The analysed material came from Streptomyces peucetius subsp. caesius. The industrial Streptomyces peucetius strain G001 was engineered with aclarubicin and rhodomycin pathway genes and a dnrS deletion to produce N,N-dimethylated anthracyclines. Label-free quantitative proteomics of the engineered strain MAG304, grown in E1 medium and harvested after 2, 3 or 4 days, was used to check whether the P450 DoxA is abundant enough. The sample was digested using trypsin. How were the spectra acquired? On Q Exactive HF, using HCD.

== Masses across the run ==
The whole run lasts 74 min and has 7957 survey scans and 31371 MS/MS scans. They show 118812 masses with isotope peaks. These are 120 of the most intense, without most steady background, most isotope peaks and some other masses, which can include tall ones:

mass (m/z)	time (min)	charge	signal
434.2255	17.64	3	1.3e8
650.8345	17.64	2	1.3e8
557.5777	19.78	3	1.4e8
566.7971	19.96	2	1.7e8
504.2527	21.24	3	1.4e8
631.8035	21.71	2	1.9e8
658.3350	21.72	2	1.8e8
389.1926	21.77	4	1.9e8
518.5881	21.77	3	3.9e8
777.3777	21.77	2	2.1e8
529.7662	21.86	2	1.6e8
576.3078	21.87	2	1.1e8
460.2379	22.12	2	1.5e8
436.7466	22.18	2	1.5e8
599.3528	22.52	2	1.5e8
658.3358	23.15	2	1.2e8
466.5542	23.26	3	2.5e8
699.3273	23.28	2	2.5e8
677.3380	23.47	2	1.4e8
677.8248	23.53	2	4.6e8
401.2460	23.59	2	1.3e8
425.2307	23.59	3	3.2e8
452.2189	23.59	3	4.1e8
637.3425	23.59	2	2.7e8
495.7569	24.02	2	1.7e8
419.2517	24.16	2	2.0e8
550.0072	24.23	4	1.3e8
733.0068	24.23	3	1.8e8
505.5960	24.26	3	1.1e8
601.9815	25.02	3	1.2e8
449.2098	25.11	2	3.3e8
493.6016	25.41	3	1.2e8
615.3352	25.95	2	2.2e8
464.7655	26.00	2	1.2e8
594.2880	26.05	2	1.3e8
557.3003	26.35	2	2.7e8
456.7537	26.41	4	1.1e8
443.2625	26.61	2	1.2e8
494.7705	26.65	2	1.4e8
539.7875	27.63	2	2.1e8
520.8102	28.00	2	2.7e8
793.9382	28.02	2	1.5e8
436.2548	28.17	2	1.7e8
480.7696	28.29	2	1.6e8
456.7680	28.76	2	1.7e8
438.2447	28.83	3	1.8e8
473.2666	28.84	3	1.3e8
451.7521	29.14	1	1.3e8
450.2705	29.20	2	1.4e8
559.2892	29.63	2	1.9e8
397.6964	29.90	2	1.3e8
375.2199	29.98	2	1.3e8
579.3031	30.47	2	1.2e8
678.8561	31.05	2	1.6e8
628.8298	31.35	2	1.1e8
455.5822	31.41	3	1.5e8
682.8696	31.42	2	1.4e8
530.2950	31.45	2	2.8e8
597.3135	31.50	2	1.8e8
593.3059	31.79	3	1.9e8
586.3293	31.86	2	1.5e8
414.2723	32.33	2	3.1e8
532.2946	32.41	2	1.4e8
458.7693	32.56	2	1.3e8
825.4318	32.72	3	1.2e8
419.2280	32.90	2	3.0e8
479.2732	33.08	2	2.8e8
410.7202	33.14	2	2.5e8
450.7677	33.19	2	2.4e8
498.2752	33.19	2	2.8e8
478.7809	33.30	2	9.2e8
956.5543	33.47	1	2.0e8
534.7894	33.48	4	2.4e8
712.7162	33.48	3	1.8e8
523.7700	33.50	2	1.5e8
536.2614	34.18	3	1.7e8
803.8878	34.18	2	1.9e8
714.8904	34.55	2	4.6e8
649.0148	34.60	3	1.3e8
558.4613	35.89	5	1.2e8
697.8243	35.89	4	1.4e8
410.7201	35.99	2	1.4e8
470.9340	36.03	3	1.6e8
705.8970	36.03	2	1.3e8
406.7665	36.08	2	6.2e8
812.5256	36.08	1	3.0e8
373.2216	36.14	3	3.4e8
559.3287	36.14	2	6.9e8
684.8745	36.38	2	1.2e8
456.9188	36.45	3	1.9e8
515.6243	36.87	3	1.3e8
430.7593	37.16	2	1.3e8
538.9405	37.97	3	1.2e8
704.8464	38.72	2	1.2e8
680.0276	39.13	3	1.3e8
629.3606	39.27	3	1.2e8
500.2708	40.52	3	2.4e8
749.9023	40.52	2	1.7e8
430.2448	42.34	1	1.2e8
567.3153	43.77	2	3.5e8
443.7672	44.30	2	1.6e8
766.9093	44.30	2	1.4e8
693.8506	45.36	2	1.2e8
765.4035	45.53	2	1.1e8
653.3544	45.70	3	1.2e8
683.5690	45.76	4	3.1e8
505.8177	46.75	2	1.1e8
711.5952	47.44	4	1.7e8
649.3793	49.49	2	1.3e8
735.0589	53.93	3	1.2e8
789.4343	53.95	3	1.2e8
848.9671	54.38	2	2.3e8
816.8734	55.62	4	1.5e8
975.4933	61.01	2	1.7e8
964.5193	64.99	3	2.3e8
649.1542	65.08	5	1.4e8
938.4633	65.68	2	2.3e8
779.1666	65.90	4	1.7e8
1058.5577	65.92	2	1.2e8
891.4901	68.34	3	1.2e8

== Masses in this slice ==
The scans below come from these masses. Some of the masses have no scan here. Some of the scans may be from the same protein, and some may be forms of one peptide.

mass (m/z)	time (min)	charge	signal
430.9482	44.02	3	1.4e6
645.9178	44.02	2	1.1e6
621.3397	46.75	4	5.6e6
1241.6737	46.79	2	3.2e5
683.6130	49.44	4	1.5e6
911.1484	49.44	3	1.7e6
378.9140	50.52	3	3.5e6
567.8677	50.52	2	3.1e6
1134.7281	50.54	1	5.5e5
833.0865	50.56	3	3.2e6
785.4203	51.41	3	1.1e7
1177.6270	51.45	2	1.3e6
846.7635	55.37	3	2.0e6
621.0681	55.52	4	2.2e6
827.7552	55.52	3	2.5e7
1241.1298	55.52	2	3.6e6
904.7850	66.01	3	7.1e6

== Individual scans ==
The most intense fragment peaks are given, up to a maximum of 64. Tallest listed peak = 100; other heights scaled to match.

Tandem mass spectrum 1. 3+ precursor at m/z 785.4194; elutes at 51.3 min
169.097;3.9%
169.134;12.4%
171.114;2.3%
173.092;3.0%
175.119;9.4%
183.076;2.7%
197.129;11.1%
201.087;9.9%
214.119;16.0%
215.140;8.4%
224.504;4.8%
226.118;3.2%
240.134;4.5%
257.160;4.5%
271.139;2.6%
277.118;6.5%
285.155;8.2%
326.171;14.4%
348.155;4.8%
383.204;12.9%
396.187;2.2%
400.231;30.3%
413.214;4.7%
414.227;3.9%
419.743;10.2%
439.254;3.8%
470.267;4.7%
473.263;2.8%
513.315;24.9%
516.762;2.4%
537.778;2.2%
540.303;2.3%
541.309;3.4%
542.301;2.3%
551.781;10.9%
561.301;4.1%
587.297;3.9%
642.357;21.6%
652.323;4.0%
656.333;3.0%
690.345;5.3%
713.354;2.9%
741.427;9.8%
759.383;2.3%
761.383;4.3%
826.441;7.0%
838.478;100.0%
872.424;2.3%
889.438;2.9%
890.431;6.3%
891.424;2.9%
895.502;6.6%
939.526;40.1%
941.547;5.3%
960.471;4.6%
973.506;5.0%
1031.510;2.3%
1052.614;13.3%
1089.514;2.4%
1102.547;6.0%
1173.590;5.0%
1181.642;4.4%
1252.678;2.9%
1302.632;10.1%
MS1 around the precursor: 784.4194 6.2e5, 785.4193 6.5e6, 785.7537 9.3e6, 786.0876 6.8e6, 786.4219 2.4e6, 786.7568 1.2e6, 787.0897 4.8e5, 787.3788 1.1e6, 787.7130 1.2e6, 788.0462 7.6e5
Top candidate: AAAAQKN(+0.98)GLFEAEITPVEIPQR (70%); alternatively AAAAQKN(+0.98)GIFEAEITPVEIPQR (30%)
Protein: Probable acetyl-CoA acetyltransferase (OGH68_25190, A0ABY6IBR1)
Fragment annotation (first sequence): int(PV-CO) (169.13); int(GL) (171.11); int(EA-CO) (173.09); y1 (175.12); int(EA-H2O) (183.08); int(PV) (197.13); int(EA) (201.09); b3 (214.12); int(IT) (215.14); int(PQ) (226.12); y4^2 (257.16); int(AAQ) (271.14); int(FE) (277.12); b4 (285.16); int(PVE) (326.17); int(FEA) (348.16); y3-NH3 (383.20); b5-NH3 (396.19); y3 (400.23); b5 (413.21); y7^2 (419.74); int(PVEI) (439.25); y8^2 (470.27); y4 (513.32); b6 (541.31); b11^2 (551.78); b12^2 (587.30); y5 (642.36); b7 (656.33); b8 (713.35); y6 (741.43); b9 (826.44); y7 (838.48); y8 (939.53); b10 (973.51); y9 (1052.61); b11 (1102.55); b12 (1173.59); y10 (1181.64); y11 (1252.68); b13 (1302.63)

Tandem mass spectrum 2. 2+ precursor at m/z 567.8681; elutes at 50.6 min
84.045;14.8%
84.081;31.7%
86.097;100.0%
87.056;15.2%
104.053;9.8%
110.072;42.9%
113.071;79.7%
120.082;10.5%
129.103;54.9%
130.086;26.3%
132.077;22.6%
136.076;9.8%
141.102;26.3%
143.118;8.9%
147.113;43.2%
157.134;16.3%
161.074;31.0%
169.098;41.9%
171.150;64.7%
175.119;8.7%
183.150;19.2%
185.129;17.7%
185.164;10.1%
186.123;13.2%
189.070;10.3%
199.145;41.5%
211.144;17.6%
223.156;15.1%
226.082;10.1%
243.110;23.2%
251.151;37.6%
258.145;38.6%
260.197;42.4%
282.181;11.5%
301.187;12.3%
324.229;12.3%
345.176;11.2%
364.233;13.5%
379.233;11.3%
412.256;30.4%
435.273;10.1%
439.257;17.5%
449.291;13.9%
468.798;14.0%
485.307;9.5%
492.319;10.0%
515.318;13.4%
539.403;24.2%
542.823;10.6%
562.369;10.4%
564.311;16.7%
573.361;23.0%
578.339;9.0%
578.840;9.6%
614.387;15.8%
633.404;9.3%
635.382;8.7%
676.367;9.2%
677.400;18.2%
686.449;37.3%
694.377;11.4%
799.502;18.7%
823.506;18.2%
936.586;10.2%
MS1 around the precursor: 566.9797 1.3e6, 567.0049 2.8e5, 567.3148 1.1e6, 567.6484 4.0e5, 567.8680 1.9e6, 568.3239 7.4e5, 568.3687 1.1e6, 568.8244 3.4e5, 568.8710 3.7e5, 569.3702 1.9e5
Top candidate: VVLHLALELK (99%)
Protein: Probable acetyl-CoA acetyltransferase (OGH68_25190, A0ABY6IBR1)
Fragment annotation: imm(E-H2O) (84.05); imm(K-NH3) (84.08); imm(L/I) (86.10); imm(H) (110.07); y1-H2O (129.10); y1-NH3 (130.09); y1 (147.11); a2 (171.15); b2 (199.15); y2 (260.20); int(LHL) (364.23); y7^2 (412.26); int(LHLA) (435.27); b4 (449.29); y8^2 (468.80); b5 (562.37); y5 (573.36); b6 (633.40); y6 (686.45); y7 (823.51); y8 (936.59)

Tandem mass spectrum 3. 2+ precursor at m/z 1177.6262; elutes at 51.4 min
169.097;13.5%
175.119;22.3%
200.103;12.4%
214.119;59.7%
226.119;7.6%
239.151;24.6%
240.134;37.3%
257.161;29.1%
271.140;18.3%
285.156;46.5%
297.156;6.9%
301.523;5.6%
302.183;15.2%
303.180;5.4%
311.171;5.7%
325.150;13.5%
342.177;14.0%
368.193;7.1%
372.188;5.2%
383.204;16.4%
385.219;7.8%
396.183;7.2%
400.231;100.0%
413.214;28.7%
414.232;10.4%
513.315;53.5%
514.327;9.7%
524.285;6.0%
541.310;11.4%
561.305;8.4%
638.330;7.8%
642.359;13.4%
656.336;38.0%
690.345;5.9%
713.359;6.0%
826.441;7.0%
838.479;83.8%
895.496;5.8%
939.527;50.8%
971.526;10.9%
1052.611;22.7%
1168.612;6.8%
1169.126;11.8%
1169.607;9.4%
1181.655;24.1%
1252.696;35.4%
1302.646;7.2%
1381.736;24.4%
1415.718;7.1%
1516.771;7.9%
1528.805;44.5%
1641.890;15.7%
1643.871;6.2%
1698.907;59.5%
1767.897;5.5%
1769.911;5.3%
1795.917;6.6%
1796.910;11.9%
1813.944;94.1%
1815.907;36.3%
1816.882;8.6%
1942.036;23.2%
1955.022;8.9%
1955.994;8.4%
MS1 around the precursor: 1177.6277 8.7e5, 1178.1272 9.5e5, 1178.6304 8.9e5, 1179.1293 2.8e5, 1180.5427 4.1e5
Top candidate: AAAAQKN(+0.98)GLFEAEITPVEIPQR (70%); alternatively AAAAQKN(+0.98)GIFEAEITPVEIPQR (30%)
Protein: Probable acetyl-CoA acetyltransferase (OGH68_25190, A0ABY6IBR1)
Fragment annotation (first sequence): y1 (175.12); int(AQ) (200.10); b3 (214.12); int(PQ) (226.12); a4 (257.16); int(AAQ) (271.14); b4 (285.16); y2 (303.18); int(AAAQ) (342.18); int(QKN(+0.98)) (372.19); y3-NH3 (383.20); a5 (385.22); y3 (400.23); b5 (413.21); int(KN(+0.98)GL) (414.23); y4 (513.32); b6-NH3 (524.29); b6 (541.31); b7-H2O (638.33); y5 (642.36); b7 (656.34); b8 (713.36); b9 (826.44); y7 (838.48); y8 (939.53); y17^2 (971.53); y9 (1052.61); precursor-H2O^2 (1168.61); y10 (1181.66); y11 (1252.70); b13 (1302.65); y12 (1381.74); b14 (1415.72); b15 (1516.77); y13 (1528.81); y14 (1641.89); y15 (1698.91); y16-H2O (1795.92); y16-NH3 (1796.91); y16 (1813.94); y17 (1942.04); b19 (1955.02)

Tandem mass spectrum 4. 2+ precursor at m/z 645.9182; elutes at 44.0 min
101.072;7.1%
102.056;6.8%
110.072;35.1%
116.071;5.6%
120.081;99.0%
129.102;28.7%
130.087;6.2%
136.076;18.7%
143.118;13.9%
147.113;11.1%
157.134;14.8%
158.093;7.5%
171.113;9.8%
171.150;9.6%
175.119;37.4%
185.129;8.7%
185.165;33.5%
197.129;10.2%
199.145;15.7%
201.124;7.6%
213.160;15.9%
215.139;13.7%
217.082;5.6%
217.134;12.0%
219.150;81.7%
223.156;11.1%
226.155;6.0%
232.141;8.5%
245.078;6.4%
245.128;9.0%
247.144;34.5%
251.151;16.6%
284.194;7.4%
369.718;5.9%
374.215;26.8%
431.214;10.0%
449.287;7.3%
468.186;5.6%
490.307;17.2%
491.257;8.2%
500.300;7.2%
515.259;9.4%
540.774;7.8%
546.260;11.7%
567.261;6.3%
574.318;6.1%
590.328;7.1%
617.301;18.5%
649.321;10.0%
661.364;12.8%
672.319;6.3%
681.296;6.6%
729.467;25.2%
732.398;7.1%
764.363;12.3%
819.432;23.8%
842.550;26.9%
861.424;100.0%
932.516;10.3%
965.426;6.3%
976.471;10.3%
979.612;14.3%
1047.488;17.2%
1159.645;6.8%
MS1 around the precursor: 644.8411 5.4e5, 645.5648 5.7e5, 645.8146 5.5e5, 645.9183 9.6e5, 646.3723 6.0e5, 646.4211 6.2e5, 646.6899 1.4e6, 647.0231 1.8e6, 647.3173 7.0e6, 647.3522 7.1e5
Against scan 2, the neutral mass is about 156.10 Da heavier. Recurring here: that scan's b2 and b4. Moved by the same mass, divided by the ion's charge: scan 2's y5 to 729.47 (y6 here), y6 to 842.55 (y7 here), y7 to 979.61 (y8 here), y7^2 to 490.31 (y8^2 here).
Top candidate: VVLHLALELKR (99%)
Protein: Probable acetyl-CoA acetyltransferase (OGH68_25190, A0ABY6IBR1)
Fragment annotation: imm(E) (102.06); imm(H) (110.07); y1-NH3 (158.09); a2 (171.15); y1 (175.12); b2 (199.15); b4 (449.29); y8^2 (490.31); y6 (729.47); y7 (842.55); y8 (979.61)

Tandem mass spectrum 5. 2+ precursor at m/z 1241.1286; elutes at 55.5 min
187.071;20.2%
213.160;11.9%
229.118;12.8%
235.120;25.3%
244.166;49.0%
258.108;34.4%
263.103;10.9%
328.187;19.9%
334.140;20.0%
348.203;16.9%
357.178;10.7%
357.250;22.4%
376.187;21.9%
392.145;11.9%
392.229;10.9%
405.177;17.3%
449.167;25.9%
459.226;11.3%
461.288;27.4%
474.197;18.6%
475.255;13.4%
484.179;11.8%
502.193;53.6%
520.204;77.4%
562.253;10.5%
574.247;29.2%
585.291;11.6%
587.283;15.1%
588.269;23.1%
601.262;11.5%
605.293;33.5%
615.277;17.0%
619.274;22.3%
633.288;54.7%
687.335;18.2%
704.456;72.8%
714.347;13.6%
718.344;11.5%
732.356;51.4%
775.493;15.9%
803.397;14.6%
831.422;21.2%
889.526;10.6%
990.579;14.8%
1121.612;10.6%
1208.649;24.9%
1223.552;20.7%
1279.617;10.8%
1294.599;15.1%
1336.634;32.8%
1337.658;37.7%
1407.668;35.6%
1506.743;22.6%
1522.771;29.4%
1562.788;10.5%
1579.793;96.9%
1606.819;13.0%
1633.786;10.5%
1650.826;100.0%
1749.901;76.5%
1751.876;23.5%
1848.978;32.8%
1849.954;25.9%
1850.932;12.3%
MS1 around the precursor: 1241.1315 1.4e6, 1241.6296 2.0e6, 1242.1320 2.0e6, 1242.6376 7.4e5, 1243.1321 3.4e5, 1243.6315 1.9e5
Top candidate: AGEFDIVVAGGQESMTNAPHLLPK (99%)
Protein: Probable acetyl-CoA acetyltransferase (OGH68_25190, A0ABY6IBR1)
Fragment annotation: int(GE) (187.07); int(IV) (213.16); int(DI) (229.12); int(PH) (235.12); y2 (244.17); b3 (258.11); int(FD) (263.10); int(DIV) (328.19); int(GEF) (334.14); int(PHL) (348.20); y3 (357.25); int(FDI) (376.19); int(EFD) (392.15); b4 (405.18); int(GEFD) (449.17); int(PHLL) (461.29); int(FDIV) (475.26); b5-H2O (502.19); b5 (520.20); a6 (605.29); b6-H2O (615.28); b6 (633.29); b7-H2O (714.35); b7 (732.36); b8 (831.42); y8 (889.53); y9 (990.58); y10 (1121.61); y11 (1208.65); y14 (1522.77); y15 (1579.79); y16-NH3 (1633.79); y16 (1650.83); y17 (1749.90); y18 (1848.98)

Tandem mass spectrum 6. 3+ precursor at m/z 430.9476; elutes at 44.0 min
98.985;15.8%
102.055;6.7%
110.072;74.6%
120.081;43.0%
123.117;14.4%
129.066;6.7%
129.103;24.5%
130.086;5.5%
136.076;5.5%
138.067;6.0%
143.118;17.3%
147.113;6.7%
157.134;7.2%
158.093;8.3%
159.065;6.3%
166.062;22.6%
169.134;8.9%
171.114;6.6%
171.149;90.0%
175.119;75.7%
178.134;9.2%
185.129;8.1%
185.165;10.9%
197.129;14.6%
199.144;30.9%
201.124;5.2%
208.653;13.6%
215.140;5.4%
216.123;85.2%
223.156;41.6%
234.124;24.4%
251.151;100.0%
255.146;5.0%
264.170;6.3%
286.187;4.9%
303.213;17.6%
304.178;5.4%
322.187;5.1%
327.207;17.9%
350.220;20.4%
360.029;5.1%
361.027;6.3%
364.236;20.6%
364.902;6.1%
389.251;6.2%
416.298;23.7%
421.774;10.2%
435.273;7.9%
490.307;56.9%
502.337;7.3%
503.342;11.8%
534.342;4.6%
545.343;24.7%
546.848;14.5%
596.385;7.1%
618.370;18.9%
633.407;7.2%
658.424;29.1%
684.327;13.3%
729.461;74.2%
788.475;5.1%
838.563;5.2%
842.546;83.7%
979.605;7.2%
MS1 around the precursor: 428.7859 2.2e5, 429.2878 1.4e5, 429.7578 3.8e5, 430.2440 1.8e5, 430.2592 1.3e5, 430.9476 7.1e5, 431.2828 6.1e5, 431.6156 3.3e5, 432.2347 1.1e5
The same neutral mass as scan 4, at another charge and at about the same time. Recurring here: that scan's b2, y1, y6, y7, y8 and y8^2.
Top candidate: VVLHLALELKR (99%)
Protein: Probable acetyl-CoA acetyltransferase (OGH68_25190, A0ABY6IBR1)
Fragment annotation: imm(E) (102.06); imm(H) (110.07); int(LA-CO) (157.13); y1-NH3 (158.09); a2 (171.15); y1 (175.12); int(LA) (185.13); b2 (199.14); y3^2 (208.65); int(LH-CO) (223.16); int(LH) (251.15); y4-H2O^2 (264.17); y2-NH3 (286.19); y2 (303.21); int(HLA) (322.19); y8^3 (327.21); int(VLH) (350.22); int(LHL) (364.24); y9^3 (364.90); y3 (416.30); y7^2 (421.77); int(LHLA) (435.27); y8^2 (490.31); y4 (545.34); y9^2 (546.85); y10^2 (596.39); b6 (633.41); y5 (658.42); y6 (729.46); y7 (842.55); y8 (979.61)

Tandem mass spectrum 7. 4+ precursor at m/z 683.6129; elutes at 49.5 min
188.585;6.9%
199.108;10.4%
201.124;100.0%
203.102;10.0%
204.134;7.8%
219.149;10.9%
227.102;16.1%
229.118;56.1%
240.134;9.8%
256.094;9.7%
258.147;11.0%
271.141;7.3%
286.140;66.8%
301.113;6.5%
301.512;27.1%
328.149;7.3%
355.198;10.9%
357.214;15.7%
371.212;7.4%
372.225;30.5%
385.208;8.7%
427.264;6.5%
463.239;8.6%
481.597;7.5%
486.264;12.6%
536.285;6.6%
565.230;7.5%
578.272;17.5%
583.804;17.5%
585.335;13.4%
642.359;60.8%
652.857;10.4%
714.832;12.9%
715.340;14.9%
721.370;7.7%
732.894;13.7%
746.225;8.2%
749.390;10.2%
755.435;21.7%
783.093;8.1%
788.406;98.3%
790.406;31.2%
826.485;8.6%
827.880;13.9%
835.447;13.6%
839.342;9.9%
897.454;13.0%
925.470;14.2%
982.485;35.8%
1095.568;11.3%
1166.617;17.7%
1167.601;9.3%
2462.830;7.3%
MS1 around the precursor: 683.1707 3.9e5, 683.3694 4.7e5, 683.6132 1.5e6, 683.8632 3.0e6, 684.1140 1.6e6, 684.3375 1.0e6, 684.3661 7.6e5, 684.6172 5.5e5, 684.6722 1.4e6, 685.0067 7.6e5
Top candidate: DLGVTPEKVNVN(+0.98)GGAIALGHPIGMSGAR (90%)
Protein: Probable acetyl-CoA acetyltransferase (OGH68_25190, A0ABY6IBR1)
Fragment annotation: int(TP) (199.11); a2 (201.12); int(PE) (227.10); b2 (229.12); a3 (258.15); b3 (286.14); int(N(+0.98)GGA) (301.11); int(TPE) (328.15); int(PEK) (355.20); a4 (357.21); b4 (385.21); y9^2 (463.24); b5 (486.26); y6 (578.27); y12^2 (583.80); y16^2 (732.89); y23^3 (749.39); y24^3 (783.09); y8 (788.41); y17^2 (790.41); y9 (925.47); y10 (982.49); y11 (1095.57); y12 (1166.62)

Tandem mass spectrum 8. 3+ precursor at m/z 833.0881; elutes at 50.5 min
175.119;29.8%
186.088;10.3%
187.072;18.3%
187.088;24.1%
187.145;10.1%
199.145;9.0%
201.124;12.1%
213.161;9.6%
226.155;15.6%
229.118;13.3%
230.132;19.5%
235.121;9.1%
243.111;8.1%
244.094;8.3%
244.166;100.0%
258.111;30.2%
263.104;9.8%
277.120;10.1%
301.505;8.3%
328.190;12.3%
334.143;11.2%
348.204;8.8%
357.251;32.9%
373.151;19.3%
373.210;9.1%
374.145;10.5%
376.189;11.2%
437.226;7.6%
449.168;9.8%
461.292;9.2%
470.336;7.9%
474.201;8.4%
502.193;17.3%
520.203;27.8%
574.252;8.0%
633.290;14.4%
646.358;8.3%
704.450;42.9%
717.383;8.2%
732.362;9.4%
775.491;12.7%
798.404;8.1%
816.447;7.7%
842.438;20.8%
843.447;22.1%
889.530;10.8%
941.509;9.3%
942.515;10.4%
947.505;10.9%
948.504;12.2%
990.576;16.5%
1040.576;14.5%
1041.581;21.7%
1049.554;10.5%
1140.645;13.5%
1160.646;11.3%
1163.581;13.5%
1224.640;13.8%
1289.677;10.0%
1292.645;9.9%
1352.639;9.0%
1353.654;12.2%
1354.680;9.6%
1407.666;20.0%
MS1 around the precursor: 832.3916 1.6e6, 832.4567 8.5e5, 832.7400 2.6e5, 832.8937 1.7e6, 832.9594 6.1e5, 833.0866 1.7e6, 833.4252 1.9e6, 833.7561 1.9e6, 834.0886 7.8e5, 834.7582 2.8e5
Compared with scan 5, the neutral mass is about 16.00 Da heavier. Shared peaks include that scan's b3, b5, b6, b7, y2, y3, y8 and y9. Moved by the same mass: that scan's y11 to 1224.64.
Top candidate: AGEFDIVVAGGQESM(+15.99)TNAPHLLPK (99%)
Protein: Probable acetyl-CoA acetyltransferase (OGH68_25190, A0ABY6IBR1)
Fragment annotation: int(AGG) (186.09); y2-H2O (226.16); int(GGQ) (243.11); y2 (244.17); b3 (258.11); int(DIV) (328.19); int(GEF) (334.14); int(PHL) (348.20); y3 (357.25); int(FDI) (376.19); int(GEFD) (449.17); int(PHLL) (461.29); y4 (470.34); b5-H2O (502.19); b5 (520.20); b6 (633.29); y6 (704.45); b7 (732.36); y7 (775.49); y15^2 (798.40); y8 (889.53); y9 (990.58); y11-CH4SO (1160.65); y11 (1224.64)

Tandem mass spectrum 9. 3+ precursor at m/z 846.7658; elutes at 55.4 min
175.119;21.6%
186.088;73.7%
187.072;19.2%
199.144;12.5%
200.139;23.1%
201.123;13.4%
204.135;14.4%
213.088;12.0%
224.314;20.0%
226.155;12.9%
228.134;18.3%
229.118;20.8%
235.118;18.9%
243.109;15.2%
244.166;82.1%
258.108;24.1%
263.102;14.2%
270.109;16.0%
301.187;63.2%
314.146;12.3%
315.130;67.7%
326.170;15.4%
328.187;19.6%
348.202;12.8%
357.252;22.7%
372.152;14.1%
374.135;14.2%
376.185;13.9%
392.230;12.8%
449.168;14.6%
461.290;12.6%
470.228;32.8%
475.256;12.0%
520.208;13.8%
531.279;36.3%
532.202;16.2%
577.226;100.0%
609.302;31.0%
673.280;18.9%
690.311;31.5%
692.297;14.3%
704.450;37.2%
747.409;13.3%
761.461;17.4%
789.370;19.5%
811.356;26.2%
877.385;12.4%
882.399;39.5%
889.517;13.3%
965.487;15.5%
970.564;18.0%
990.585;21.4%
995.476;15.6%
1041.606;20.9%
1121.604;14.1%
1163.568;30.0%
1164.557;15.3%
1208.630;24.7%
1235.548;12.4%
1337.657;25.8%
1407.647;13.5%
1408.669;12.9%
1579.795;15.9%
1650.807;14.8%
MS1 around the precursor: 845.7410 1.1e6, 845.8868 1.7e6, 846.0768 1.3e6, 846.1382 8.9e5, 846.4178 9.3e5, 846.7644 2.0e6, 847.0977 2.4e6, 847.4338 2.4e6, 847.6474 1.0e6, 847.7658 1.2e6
Relative to scan 5, the neutral mass is about 57.03 Da heavier. Shared peaks include that scan's y2, y3, y8, y9, y10, y11, y15 and y16. Moved by the same mass: that scan's b5 to 577.23, b6 to 690.31.
Top candidate: (+57.02)-AGEFDIVVAGGQESMTNAPHLLPK (75%)
Protein: Probable acetyl-CoA acetyltransferase (OGH68_25190, A0ABY6IBR1), if the peptide is right
Fragment annotation: b2 (186.09); y2-H2O (226.16); int(VAG) (228.13); int(GGQ) (243.11); y2 (244.17); int(AGGQ) (314.15); b3 (315.13); int(DIV) (328.19); int(PHL) (348.20); y3 (357.25); int(GGQE) (372.15); int(FDI) (376.19); int(GEFD) (449.17); int(PHLL) (461.29); int(FDIV) (475.26); b5 (577.23); b6 (690.31); y6 (704.45); b7 (789.37); y8 (889.52); y9 (990.59); y10 (1121.60); y11 (1208.63); y15 (1579.80); y16 (1650.81)

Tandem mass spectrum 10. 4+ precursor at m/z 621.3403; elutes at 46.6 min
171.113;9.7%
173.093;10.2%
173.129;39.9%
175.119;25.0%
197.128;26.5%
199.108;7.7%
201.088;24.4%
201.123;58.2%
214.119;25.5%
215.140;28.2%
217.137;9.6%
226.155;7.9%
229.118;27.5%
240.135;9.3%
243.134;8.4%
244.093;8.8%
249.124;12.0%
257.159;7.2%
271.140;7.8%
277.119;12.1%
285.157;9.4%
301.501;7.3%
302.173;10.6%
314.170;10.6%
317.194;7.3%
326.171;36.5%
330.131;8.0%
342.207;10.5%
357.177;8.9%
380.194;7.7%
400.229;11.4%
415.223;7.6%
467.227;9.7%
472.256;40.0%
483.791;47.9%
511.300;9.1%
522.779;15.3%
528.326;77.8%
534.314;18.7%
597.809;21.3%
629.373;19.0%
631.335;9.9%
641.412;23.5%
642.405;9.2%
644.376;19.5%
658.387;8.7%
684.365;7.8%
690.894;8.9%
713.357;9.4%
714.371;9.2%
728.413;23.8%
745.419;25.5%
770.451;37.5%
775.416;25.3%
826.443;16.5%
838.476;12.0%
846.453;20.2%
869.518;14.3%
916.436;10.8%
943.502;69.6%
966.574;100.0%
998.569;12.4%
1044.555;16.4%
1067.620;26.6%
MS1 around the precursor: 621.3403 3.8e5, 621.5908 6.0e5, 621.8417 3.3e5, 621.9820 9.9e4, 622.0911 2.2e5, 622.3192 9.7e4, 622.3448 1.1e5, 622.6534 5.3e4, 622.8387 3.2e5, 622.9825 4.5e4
Top candidate: AAAAQKN(+0.98)GLFEAEITPVEIPQRK (95%)
Protein: Probable acetyl-CoA acetyltransferase (OGH68_25190, A0ABY6IBR1)
Fragment annotation: b3 (214.12); a4 (257.16); int(AAQ) (271.14); b4 (285.16); int(AEI) (314.17); int(PVE) (326.17); int(EAE) (330.13); y8^2 (483.79); y4-NH3 (511.30); y4 (528.33); y9^2 (534.31); y5 (641.41); y12^2 (690.89); b8 (713.36); y6 (770.45); b9 (826.44); y7 (869.52); y8 (966.57); y9 (1067.62)

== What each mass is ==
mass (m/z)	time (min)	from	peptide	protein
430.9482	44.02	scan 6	VVLHLALELKR	Probable acetyl-CoA acetyltransferase (A0ABY6IBR1)
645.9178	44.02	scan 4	VVLHLALELKR	Probable acetyl-CoA acetyltransferase (A0ABY6IBR1)
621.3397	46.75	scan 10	AAAAQKN(+0.98)GLFEAEITPVEIPQRK	Probable acetyl-CoA acetyltransferase (A0ABY6IBR1)
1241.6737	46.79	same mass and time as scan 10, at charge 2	AAAAQKN(+0.98)GLFEAEITPVEIPQRK	Probable acetyl-CoA acetyltransferase (A0ABY6IBR1)
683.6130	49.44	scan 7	DLGVTPEKVNVN(+0.98)GGAIALGHPIGMSGAR	Probable acetyl-CoA acetyltransferase (A0ABY6IBR1)
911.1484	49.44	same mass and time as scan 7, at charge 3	DLGVTPEKVNVN(+0.98)GGAIALGHPIGMSGAR	Probable acetyl-CoA acetyltransferase (A0ABY6IBR1)
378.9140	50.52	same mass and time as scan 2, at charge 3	VVLHLALELK	Probable acetyl-CoA acetyltransferase (A0ABY6IBR1)
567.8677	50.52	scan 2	VVLHLALELK	Probable acetyl-CoA acetyltransferase (A0ABY6IBR1)
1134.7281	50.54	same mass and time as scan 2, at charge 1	VVLHLALELK	Probable acetyl-CoA acetyltransferase (A0ABY6IBR1)
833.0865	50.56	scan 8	AGEFDIVVAGGQESM(+15.99)TNAPHLLPK	Probable acetyl-CoA acetyltransferase (A0ABY6IBR1)
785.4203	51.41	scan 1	AAAAQKN(+0.98)GLFEAEITPVEIPQR (I or L uncertain)	Probable acetyl-CoA acetyltransferase (A0ABY6IBR1)
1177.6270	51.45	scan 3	AAAAQKN(+0.98)GLFEAEITPVEIPQR (I or L uncertain)	Probable acetyl-CoA acetyltransferase (A0ABY6IBR1)
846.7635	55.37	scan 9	(+57.02)-AGEFDIVVAGGQESMTNAPHLLPK (uncertain)	Probable acetyl-CoA acetyltransferase (A0ABY6IBR1), if the peptide is right
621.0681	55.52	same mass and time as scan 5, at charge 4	AGEFDIVVAGGQESMTNAPHLLPK	Probable acetyl-CoA acetyltransferase (A0ABY6IBR1)
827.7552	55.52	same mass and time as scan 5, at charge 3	AGEFDIVVAGGQESMTNAPHLLPK	Probable acetyl-CoA acetyltransferase (A0ABY6IBR1)
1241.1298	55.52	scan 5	AGEFDIVVAGGQESMTNAPHLLPK	Probable acetyl-CoA acetyltransferase (A0ABY6IBR1)
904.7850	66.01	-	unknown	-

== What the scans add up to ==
- Scans 1, 2, 3, 4, 5, 6, 7, 8 and 10: 6 peptides of Probable acetyl-CoA acetyltransferase (OGH68_25190, A0ABY6IBR1). These scans cover residues 109-132, 191-213 and 335-373 of its 400 residues. Scan 9 may belong here too.